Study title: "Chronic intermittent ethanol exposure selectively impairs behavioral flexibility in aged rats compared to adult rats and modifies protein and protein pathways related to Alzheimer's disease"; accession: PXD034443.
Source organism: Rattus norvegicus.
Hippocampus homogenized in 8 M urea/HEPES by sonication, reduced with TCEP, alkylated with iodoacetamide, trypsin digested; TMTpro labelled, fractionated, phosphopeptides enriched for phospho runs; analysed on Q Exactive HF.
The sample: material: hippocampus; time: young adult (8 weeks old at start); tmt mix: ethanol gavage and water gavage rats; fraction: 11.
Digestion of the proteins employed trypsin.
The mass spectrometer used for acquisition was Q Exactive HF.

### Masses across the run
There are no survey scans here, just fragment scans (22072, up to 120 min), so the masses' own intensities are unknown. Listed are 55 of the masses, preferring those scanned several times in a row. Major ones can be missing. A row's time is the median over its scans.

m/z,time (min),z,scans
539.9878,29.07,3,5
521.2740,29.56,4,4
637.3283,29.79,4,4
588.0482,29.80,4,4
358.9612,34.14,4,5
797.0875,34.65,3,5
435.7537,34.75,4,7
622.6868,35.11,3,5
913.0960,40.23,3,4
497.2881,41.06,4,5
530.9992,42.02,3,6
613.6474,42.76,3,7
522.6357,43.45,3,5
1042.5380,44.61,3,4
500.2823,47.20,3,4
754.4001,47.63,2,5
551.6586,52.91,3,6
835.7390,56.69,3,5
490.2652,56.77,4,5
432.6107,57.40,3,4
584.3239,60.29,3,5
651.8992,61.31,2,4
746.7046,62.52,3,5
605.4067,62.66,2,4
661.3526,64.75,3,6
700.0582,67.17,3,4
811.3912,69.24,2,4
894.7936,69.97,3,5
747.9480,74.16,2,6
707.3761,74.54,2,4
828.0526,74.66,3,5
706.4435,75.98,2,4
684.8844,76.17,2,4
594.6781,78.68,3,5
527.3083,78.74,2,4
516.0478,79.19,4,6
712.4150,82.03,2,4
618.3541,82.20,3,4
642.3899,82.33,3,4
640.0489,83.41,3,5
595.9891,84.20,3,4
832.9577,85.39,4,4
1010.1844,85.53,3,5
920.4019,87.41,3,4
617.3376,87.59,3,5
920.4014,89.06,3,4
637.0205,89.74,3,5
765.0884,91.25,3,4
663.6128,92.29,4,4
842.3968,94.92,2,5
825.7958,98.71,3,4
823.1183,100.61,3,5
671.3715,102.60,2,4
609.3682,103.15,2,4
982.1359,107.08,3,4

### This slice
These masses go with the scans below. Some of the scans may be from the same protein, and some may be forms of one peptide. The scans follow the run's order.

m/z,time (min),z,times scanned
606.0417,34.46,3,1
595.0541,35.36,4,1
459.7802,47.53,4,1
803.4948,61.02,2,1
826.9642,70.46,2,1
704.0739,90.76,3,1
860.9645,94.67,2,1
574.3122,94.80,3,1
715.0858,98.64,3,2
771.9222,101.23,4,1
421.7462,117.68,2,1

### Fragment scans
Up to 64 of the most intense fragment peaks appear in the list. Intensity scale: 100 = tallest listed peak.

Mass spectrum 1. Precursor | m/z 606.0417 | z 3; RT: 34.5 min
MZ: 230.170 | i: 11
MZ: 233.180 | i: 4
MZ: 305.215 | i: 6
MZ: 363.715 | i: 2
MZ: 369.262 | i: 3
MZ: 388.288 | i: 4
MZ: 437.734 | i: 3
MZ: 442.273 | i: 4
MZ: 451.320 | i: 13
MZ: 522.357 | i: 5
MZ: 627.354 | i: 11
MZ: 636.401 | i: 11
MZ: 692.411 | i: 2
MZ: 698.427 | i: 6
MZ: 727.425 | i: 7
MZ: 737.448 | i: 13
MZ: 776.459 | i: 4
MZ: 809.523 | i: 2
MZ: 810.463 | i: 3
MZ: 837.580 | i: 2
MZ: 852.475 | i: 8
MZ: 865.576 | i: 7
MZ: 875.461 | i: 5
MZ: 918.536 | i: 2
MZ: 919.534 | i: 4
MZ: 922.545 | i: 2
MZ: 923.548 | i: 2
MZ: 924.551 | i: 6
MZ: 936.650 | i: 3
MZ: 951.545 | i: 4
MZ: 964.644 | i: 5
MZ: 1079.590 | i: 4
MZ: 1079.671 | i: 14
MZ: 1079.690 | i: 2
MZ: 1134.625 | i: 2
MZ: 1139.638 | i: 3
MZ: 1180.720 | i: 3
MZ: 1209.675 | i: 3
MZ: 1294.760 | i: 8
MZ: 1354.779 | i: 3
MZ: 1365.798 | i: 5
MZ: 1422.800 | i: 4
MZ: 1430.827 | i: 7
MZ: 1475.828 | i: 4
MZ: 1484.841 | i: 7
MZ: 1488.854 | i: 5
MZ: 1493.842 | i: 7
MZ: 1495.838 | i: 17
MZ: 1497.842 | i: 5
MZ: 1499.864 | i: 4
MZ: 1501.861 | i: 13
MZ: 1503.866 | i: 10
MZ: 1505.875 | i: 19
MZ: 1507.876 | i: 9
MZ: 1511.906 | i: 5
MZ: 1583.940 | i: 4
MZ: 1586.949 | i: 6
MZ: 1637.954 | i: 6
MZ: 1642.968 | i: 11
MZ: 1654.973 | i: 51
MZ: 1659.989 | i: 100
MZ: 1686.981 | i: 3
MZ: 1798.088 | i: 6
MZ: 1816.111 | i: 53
Likeliest peptide: (tmtpro)-K(tmtpro)QVDTNAK(tmtpro)
Posterior probability: 99%
Also possible: none found
Annotated peaks: 305.215 -> intact tag, 369.262 -> b1++, 451.320 -> y1, 522.357 -> y2, 636.401 -> y3, 737.448 -> y4, 837.580 -> a2, 852.475 -> y5, 865.576 -> b2, 936.650 -> a3, 951.545 -> y6, 964.644 -> b3, 1079.671 -> b4, 1180.720 -> b5, 1294.760 -> b6, 1365.798 -> b7, 1816.111 -> parent

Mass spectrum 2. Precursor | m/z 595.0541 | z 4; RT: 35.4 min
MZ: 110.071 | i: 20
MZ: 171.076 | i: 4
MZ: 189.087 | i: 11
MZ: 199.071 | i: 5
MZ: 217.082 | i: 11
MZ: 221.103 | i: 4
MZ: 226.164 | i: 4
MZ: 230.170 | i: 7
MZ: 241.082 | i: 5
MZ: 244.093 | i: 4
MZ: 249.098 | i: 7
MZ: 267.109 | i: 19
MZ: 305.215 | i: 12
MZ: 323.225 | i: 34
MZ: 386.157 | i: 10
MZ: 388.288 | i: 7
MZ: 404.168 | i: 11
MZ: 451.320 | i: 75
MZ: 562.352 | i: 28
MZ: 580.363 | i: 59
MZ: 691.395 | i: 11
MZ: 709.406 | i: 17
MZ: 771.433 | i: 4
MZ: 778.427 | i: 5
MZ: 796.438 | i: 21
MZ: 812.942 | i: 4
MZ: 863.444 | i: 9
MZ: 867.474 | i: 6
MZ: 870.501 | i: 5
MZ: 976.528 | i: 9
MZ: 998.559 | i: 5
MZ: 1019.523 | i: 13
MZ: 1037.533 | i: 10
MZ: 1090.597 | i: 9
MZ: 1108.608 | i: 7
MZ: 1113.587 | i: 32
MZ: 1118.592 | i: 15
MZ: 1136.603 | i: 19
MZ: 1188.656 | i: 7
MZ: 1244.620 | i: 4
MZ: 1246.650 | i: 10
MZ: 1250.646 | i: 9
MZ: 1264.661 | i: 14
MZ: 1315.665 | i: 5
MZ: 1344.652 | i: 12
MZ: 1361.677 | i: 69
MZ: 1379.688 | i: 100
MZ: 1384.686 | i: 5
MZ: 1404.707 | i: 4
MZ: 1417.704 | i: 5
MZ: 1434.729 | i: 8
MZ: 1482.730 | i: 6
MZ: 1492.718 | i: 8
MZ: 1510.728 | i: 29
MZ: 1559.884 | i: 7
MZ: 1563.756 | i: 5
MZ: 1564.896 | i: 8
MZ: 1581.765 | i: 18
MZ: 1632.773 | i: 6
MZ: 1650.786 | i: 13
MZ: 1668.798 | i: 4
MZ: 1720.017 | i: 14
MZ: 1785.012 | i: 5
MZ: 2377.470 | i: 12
Likeliest peptide: (tmtpro)-EHHLSEVQN(deam)MASEEK(tmtpro)
Posterior probability: 98%
Also possible: none found
Annotated peaks: 110.071 -> Imm-H, 189.087 -> internal SE-CO, 199.071 -> internal SE-H2O, 217.082 -> internal SE, 226.164 -> y1++, 244.093 -> internal QN(deam), 305.215 -> intact tag, 451.320 -> y1, 562.352 -> y2-H2O, 580.363 -> y2, 691.395 -> y3-H2O, 709.406 -> y3, 778.427 -> y4-H2O, 796.438 -> y4, 867.474 -> y5, 1019.523 -> b6-H2O, 1037.533 -> b6, 1108.608 -> a7, 1118.592 -> b7-H2O, 1136.603 -> b7, 1246.650 -> b8-H2O, 1264.661 -> b8, 1361.677 -> b9-H2O, 1379.688 -> b9, 1482.730 -> a10, 1492.718 -> b10-H2O, 1510.728 -> b10, 1563.756 -> b11-H2O, 1581.765 -> b11, 1650.786 -> b12-H2O, 1668.798 -> b12

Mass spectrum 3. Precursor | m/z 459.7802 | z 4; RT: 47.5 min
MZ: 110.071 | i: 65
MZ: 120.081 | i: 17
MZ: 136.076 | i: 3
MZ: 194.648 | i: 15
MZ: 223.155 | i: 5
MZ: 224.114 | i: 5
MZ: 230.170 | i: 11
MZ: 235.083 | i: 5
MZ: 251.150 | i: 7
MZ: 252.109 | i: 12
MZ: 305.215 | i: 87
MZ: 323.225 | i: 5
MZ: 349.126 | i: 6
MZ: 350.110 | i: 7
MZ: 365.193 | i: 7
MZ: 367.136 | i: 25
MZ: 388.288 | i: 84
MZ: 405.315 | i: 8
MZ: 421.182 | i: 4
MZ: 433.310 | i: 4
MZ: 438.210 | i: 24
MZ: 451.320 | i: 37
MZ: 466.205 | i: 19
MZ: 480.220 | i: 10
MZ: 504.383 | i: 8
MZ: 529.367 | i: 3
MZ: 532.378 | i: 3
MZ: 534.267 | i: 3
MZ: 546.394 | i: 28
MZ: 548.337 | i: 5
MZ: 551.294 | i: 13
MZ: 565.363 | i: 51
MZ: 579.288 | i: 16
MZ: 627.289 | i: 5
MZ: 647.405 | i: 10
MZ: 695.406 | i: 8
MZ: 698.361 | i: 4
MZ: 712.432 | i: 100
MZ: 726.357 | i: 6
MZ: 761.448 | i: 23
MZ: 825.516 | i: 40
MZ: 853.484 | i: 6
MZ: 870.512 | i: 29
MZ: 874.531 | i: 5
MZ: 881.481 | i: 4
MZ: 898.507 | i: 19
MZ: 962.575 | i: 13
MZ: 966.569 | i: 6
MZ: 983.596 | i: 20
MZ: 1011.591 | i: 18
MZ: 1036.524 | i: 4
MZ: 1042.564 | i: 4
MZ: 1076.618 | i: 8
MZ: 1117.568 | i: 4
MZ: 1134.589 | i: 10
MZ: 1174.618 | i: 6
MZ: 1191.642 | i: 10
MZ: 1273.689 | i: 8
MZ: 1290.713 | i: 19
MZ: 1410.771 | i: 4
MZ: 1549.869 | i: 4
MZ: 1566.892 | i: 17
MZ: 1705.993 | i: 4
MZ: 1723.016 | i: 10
Likeliest peptide: IK(tmtpro)VDNHLFNK(tmtpro)
Posterior probability: 99%
Also possible: none found
Annotated peaks: 110.071 -> Imm-H, 120.081 -> Imm-F, 223.155 -> internal HL-CO, 224.114 -> internal NH-CO, 251.150 -> internal HL, 252.109 -> internal NH, 305.215 -> intact tag, 365.193 -> internal NHL, 367.136 -> internal DNH, 433.310 -> y1-H2O, 451.320 -> y1, 466.205 -> internal VDNH, 480.220 -> internal DNHL, 504.383 -> internal K(tmtpro)V-CO, 529.367 -> b2-NH3, 532.378 -> internal K(tmtpro)V, 546.394 -> b2, 548.337 -> y2-NH3, 565.363 -> y2, 647.405 -> internal K(tmtpro)VD, 695.406 -> y3-NH3, 712.432 -> y3, 761.448 -> internal K(tmtpro)VDN, 825.516 -> y4, 874.531 -> b5, 962.575 -> y5, 983.596 -> a6, 1011.591 -> b6, 1076.618 -> y6, 1174.618 -> y7-NH3, 1191.642 -> y7, 1273.689 -> y8-NH3, 1290.713 -> y8, 1705.993 -> y9-NH3, 1723.016 -> y9

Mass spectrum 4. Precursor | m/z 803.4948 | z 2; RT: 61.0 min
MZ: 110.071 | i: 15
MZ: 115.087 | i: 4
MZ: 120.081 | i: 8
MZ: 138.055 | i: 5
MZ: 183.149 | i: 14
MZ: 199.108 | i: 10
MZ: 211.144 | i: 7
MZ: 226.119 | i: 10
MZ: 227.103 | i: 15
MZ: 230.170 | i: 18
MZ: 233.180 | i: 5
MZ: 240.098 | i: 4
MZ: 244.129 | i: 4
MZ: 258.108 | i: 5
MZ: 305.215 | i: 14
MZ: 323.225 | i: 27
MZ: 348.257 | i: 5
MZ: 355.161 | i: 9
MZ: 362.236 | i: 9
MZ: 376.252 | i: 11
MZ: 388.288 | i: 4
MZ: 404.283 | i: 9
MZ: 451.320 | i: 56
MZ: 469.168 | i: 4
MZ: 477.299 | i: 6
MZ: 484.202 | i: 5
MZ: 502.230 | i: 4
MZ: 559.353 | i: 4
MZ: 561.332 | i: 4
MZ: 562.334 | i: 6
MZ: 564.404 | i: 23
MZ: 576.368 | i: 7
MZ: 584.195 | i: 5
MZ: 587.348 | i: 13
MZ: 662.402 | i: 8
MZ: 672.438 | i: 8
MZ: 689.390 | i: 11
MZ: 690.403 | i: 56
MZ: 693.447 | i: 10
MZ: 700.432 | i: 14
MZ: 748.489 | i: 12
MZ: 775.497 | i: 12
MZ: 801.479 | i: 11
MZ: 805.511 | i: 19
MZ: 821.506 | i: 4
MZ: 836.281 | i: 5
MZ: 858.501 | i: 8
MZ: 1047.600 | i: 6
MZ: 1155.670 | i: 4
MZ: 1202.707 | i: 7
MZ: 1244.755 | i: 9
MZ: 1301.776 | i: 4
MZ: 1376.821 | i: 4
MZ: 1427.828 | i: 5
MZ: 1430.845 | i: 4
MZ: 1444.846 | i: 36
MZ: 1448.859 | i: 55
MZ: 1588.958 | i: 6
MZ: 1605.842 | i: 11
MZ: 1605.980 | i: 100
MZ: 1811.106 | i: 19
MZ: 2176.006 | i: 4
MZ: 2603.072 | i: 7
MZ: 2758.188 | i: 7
Likeliest peptide: (tmtpro)-GPQITGPSLK(tmtpro)
Posterior probability: 99%
Also possible: none found
Annotated peaks: 305.215 -> intact tag, 362.236 -> b1, 451.320 -> y1, 559.353 -> a3, 564.404 -> y2, 587.348 -> b3, 672.438 -> a4, 700.432 -> b4, 748.489 -> y4, 801.479 -> b5, 805.511 -> y5, 858.501 -> b6, 1155.670 -> b9, 1244.755 -> y9, 1605.980 -> parent

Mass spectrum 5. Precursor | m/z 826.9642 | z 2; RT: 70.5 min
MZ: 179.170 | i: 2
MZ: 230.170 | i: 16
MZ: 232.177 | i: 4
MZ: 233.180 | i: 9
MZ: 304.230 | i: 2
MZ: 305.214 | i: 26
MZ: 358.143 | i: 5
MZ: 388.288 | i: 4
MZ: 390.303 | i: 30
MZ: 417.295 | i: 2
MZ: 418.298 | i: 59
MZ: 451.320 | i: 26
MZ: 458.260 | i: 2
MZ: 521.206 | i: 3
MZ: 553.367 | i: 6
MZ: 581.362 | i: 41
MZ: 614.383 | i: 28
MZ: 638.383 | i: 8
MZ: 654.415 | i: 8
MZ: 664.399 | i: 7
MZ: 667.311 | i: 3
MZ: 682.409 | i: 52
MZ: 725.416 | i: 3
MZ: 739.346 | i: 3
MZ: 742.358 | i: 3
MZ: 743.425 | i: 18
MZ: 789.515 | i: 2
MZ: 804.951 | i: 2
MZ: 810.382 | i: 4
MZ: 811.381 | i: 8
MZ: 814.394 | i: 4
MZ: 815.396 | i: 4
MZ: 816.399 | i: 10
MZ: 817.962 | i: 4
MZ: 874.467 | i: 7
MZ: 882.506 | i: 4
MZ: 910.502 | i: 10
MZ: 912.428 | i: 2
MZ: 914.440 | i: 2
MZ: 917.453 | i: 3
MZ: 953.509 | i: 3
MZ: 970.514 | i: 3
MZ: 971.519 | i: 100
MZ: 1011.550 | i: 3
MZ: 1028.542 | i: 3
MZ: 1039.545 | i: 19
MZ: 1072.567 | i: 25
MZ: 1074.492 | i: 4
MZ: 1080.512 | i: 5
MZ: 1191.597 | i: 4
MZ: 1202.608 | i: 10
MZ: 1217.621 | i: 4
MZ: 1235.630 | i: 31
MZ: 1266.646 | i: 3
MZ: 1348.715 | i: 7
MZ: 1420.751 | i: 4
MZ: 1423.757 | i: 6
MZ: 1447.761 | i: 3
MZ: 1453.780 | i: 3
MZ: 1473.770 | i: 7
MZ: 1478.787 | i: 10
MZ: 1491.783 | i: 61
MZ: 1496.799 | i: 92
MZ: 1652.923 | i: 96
Likeliest peptide: (tmtpro)-IYTPMEYK(tmtpro)
Posterior probability: 99%
Also possible: none found
Annotated peaks: 305.214 -> intact tag, 358.143 -> internal PME, 390.303 -> a1, 418.298 -> b1, 451.320 -> y1, 521.206 -> internal PMEY, 553.367 -> a2, 581.362 -> b2, 614.383 -> y2, 654.415 -> a3, 664.399 -> b3-H2O, 682.409 -> b3, 725.416 -> y3-H2O, 743.425 -> y3, 817.962 -> parent-H2O++, 874.467 -> y4, 882.506 -> a5, 910.502 -> b5, 953.509 -> y5-H2O, 971.519 -> y5, 1011.550 -> a6, 1039.545 -> b6, 1072.567 -> y6, 1202.608 -> b7, 1217.621 -> y7-H2O, 1235.630 -> y7, 1652.923 -> parent

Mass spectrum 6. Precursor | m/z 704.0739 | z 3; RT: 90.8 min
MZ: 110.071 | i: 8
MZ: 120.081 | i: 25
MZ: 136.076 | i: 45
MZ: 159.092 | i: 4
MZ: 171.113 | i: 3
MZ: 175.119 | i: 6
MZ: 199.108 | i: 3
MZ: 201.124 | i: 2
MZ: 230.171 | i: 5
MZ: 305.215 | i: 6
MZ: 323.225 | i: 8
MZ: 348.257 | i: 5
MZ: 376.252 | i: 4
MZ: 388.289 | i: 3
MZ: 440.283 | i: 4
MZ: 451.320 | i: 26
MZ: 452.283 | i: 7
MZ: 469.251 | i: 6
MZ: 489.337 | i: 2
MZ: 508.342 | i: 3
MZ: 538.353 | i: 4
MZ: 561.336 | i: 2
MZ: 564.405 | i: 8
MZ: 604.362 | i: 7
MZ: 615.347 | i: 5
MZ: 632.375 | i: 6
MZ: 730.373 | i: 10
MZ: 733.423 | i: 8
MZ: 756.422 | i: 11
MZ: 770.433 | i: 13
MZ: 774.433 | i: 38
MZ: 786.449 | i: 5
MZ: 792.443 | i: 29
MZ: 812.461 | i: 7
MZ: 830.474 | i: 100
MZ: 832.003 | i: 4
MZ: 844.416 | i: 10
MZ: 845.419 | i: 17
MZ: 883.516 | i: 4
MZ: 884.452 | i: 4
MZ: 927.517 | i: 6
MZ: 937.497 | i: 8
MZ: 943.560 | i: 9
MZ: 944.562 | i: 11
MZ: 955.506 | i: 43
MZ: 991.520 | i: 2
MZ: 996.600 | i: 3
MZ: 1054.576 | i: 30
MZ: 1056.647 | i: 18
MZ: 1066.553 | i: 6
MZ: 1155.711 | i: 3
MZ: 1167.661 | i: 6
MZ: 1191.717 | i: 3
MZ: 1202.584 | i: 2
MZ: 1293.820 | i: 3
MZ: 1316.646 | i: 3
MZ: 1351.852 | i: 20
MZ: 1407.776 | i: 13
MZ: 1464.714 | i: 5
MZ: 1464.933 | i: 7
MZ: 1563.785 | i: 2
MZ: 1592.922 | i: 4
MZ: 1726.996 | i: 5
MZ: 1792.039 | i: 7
Likeliest peptide: (tmtpro)-ALDTSYVILPTATATLR
Posterior probability: 99%
Also possible: none found
Annotated peaks: 136.076 -> Imm-Y, 171.113 -> internal PT-CO, 175.119 -> y1, 199.108 -> internal PT, 305.215 -> intact tag, 348.257 -> a1, 376.252 -> b1, 489.337 -> b2, 561.336 -> y5, 604.362 -> b3, 615.347 -> y6-NH3, 632.375 -> y6, 733.423 -> y7, 774.433 -> b5-H2O, 792.443 -> b5, 812.461 -> y8-H2O, 830.474 -> y8, 927.517 -> a6, 937.497 -> b6-H2O, 943.560 -> y9, 955.506 -> b6, 1054.576 -> b7, 1056.647 -> y10, 1155.711 -> y11, 1167.661 -> b8

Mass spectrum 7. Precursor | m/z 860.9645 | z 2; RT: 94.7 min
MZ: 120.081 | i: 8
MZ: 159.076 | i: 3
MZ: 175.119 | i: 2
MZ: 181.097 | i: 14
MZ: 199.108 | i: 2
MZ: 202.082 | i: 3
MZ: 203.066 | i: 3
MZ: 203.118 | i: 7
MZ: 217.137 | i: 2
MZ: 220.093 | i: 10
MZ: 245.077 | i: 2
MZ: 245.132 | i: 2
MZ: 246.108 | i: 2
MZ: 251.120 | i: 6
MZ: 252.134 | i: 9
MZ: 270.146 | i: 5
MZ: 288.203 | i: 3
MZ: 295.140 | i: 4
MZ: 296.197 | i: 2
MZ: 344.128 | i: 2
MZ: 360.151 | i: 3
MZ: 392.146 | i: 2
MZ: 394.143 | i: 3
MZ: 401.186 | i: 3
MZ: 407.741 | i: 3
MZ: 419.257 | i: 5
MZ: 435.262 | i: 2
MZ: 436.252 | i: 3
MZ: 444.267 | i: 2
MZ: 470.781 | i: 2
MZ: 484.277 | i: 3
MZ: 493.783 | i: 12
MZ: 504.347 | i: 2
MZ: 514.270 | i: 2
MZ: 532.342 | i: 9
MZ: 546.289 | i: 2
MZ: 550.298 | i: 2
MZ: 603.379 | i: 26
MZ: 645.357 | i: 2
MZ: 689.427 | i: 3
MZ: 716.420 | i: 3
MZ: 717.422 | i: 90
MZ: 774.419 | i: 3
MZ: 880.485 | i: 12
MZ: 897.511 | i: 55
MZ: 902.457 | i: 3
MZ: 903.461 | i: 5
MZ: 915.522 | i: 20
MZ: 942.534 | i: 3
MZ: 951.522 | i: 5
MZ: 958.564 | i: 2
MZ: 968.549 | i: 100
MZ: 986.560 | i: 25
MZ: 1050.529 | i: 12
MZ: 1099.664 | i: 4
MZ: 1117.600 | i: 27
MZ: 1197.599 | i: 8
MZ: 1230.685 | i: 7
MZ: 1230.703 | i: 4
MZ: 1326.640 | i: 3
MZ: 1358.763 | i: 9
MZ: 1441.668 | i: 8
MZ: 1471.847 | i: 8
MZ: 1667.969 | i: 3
Likeliest peptide: (tmtpro)-NIANPTAMLLSASN
Posterior probability: 99%
Also possible: none found
Annotated peaks: 159.076 -> internal SA, 181.097 -> internal PT-H2O, 199.108 -> internal PT, 202.082 -> y2-H2O, 203.066 -> y2-NH3, 217.137 -> internal ML-CO, 220.093 -> y2, 245.132 -> internal ML, 246.108 -> internal SAS, 252.134 -> internal PTA-H2O, 270.146 -> internal PTA, 360.151 -> y4-H2O, 401.186 -> internal PTAM, 419.257 -> b1, 504.347 -> a2, 514.270 -> internal PTAML, 532.342 -> b2, 603.379 -> b3, 689.427 -> a4, 717.422 -> b4, 897.511 -> b6-H2O, 915.522 -> b6, 958.564 -> a7, 968.549 -> b7-H2O, 986.560 -> b7, 1117.600 -> b8, 1230.685 -> b9

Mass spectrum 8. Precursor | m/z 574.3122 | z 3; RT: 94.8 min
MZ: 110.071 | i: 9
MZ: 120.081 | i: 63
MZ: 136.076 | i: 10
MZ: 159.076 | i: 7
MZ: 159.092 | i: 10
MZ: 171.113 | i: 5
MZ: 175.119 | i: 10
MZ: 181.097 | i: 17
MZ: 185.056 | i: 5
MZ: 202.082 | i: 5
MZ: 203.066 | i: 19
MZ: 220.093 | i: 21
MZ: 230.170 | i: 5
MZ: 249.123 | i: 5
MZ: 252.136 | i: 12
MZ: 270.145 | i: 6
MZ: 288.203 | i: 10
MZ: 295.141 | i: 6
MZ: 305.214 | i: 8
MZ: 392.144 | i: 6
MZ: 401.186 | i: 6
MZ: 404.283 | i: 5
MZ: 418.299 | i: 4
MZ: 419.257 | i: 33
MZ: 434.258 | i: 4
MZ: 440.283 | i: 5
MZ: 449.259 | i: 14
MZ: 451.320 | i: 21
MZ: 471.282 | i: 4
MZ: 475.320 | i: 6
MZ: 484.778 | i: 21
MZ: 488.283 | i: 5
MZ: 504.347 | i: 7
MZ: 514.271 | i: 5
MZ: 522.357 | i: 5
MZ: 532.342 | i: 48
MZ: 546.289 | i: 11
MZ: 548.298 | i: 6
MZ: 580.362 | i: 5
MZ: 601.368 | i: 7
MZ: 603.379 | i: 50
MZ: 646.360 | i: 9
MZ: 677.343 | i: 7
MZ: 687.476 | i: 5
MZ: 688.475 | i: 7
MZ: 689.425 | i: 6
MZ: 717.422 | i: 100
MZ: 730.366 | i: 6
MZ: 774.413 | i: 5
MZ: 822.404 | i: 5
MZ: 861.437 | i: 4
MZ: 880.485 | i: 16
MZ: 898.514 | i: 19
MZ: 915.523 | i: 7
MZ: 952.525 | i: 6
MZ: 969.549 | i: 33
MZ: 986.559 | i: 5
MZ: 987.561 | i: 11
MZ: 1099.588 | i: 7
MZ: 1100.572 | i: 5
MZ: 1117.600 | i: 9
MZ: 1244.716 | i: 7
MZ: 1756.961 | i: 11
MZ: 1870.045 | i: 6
Same neutral mass as scan 7, at another charge and at about the same time. Recurring here: scan 7's b1, b2, b3, b4, b6, b7, b8 and y2.
Likeliest peptide: (tmtpro)-NIANPTAMLLSASN
Posterior probability: 99%
Also possible: none found
Annotated peaks: 159.076 -> internal SA, 202.082 -> y2-H2O, 203.066 -> y2-NH3, 220.093 -> y2, 252.136 -> internal PTA-H2O, 270.145 -> internal PTA, 305.214 -> intact tag, 401.186 -> internal PTAM, 419.257 -> b1, 504.347 -> a2, 514.271 -> internal PTAML, 532.342 -> b2, 603.379 -> b3, 689.425 -> a4, 717.422 -> b4, 915.523 -> b6, 986.559 -> b7, 1099.588 -> b8-H2O, 1100.572 -> b8-NH3, 1117.600 -> b8

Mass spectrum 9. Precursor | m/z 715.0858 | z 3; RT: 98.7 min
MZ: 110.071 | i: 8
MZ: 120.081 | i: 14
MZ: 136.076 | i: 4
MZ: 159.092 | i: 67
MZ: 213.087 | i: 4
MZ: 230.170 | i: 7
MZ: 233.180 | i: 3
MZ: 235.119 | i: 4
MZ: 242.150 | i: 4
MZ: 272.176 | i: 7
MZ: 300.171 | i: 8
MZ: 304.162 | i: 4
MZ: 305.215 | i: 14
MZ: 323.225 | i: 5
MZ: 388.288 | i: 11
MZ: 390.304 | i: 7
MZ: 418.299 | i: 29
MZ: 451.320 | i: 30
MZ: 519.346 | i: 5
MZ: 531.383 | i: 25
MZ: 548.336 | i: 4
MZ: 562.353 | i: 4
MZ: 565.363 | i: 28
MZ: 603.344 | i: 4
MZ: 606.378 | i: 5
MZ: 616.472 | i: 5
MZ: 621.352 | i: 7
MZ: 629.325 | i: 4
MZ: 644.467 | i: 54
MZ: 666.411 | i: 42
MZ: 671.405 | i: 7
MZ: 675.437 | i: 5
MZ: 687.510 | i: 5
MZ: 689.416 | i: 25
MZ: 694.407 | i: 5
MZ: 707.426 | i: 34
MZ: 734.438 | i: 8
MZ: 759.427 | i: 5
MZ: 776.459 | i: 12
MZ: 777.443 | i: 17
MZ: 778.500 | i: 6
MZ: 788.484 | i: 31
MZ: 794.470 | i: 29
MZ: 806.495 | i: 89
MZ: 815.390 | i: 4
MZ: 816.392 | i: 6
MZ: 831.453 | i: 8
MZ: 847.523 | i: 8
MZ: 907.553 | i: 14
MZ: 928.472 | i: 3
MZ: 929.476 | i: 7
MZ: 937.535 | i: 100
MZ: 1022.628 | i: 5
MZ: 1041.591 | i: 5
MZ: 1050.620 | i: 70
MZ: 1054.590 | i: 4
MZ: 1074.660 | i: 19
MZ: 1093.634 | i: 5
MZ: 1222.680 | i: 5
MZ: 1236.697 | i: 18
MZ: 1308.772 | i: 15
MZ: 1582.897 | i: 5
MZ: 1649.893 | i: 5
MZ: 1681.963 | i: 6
Likeliest peptide: (tmtpro)-LTSTVMLWLQTNK(tmtpro)
Posterior probability: 99%
Also possible: none found
Annotated peaks: 159.092 -> Imm-W, 242.150 -> internal LQ, 272.176 -> internal LW-CO, 300.171 -> internal LW, 305.215 -> intact tag, 390.304 -> a1, 418.299 -> b1, 451.320 -> y1, 519.346 -> b2, 548.336 -> y2-NH3, 565.363 -> y2, 606.378 -> b3, 666.411 -> y3, 689.416 -> b4-H2O, 707.426 -> b4, 776.459 -> y4-H2O, 777.443 -> y4-NH3, 778.500 -> a5, 788.484 -> b5-H2O, 794.470 -> y4, 806.495 -> b5, 907.553 -> y5, 937.535 -> b6, 1022.628 -> a7, 1050.620 -> b7, 1093.634 -> y6, 1236.697 -> b8

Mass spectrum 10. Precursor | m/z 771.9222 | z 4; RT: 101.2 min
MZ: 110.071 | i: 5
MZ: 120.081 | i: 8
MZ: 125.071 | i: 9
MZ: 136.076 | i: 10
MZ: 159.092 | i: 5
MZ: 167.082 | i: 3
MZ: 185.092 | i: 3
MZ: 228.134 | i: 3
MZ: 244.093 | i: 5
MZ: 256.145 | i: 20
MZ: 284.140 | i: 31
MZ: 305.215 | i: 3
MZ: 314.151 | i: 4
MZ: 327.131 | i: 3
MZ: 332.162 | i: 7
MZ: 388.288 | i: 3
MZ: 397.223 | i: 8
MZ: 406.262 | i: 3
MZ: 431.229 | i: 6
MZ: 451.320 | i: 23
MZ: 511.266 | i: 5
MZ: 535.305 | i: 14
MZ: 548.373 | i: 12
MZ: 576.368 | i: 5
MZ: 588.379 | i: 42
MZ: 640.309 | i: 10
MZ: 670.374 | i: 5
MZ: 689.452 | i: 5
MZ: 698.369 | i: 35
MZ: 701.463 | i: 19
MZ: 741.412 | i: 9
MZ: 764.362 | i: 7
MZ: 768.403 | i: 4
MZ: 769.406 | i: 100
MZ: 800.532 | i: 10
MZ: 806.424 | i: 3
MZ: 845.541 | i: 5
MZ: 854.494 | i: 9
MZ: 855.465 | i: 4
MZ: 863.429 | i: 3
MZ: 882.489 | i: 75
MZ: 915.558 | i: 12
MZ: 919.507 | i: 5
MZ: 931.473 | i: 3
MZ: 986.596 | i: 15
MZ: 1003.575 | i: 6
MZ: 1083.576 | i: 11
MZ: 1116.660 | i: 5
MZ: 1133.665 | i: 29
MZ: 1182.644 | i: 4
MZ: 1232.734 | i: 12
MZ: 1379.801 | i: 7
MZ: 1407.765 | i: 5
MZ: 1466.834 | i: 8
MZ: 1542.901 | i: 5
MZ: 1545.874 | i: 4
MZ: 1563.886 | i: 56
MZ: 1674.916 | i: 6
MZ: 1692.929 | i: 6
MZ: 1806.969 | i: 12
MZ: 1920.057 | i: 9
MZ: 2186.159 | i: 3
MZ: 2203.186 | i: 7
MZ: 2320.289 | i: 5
Likeliest peptide: (tmtpro)-TEYAIPWLNEPSFVFADVIHK(tmtpro)
Posterior probability: 99%
Also possible: none found
Annotated peaks: 110.071 -> Imm-H, 120.081 -> Imm-F, 136.076 -> Imm-Y, 159.092 -> Imm-W, 167.082 -> internal PS-H2O, 185.092 -> internal PS, 228.134 -> internal LN, 244.093 -> internal NE, 256.145 -> internal PW-CO, 284.140 -> internal PW, 305.215 -> intact tag, 314.151 -> internal PSF-H2O, 332.162 -> internal PSF, 397.223 -> internal IPW, 406.262 -> b1, 431.229 -> internal PSFV, 451.320 -> y1, 511.266 -> internal PWLN, 535.305 -> b2, 588.379 -> y2, 640.309 -> internal PWLNE, 670.374 -> a3, 698.369 -> b3, 701.463 -> y3, 741.412 -> a4, 769.406 -> b4, 800.532 -> y4, 854.494 -> a5, 882.489 -> b5, 915.558 -> y5, 986.596 -> y6, 1133.665 -> y7, 1232.734 -> y8, 1379.801 -> y9, 1466.834 -> y10, 1545.874 -> y11-H2O, 1563.886 -> y11, 1674.916 -> y12-H2O, 1692.929 -> y12, 1806.969 -> y13, 1920.057 -> y14, 2186.159 -> y16-NH3, 2203.186 -> y16
Probably mixed in: (tmtpro)-ASLLDQALPNDVLFSSTYPSLPK(tmtpro)/4 at m/z 771.93, with 548.373 -> y2, 576.368 -> b3, 689.452 -> b4, 845.541 -> y5, 1003.575 -> b7, 1116.660 -> b8

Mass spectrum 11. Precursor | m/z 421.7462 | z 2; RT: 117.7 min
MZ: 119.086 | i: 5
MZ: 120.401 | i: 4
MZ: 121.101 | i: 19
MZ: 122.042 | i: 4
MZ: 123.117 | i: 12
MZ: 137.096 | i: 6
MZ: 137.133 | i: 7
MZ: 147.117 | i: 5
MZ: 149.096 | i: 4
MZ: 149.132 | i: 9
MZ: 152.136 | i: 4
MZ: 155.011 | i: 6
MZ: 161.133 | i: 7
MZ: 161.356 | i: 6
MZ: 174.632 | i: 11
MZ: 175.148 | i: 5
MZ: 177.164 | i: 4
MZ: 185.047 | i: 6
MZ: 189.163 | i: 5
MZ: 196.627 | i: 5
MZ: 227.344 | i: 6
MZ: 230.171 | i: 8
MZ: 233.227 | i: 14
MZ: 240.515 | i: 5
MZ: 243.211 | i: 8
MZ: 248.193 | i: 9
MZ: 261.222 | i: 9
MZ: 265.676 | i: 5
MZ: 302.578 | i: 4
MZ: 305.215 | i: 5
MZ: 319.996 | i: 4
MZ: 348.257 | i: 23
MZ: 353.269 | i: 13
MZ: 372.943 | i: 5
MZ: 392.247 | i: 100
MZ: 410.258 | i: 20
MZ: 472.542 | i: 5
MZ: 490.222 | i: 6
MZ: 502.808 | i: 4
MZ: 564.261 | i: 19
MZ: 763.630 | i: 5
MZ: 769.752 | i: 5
Likeliest peptide: unidentified

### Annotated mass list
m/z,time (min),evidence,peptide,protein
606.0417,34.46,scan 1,(tmtpro)-K(tmtpro)QVDTNAK(tmtpro),Sipa1l3
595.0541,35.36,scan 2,(tmtpro)-EHHLSEVQN(deam)MASEEK(tmtpro),Idh3B
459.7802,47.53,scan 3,IK(tmtpro)VDNHLFNK(tmtpro),Pip4k2b (or a close relative)
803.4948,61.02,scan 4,(tmtpro)-GPQITGPSLK(tmtpro),Ahnak
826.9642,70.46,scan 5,(tmtpro)-IYTPMEYK(tmtpro),Idh3B
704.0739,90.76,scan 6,(tmtpro)-ALDTSYVILPTATATLR,Adgrb1
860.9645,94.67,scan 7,(tmtpro)-NIANPTAMLLSASN,Idh3B
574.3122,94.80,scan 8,(tmtpro)-NIANPTAMLLSASN,Idh3B
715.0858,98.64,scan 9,(tmtpro)-LTSTVMLWLQTNK(tmtpro),Capzb
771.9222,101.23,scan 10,(tmtpro)-TEYAIPWLNEPSFVFADVIHK(tmtpro),Sema4d
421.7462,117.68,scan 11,unlabelled,-

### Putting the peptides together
- Scans 2, 5, 7 and 8: 3 peptides of Isocitrate dehydrogenase [NAD] subunit beta, mitochondrial (Idh3B, Q68FX0). These scans cover residues 82-96, 115-122 and 318-331 of its 385 residues.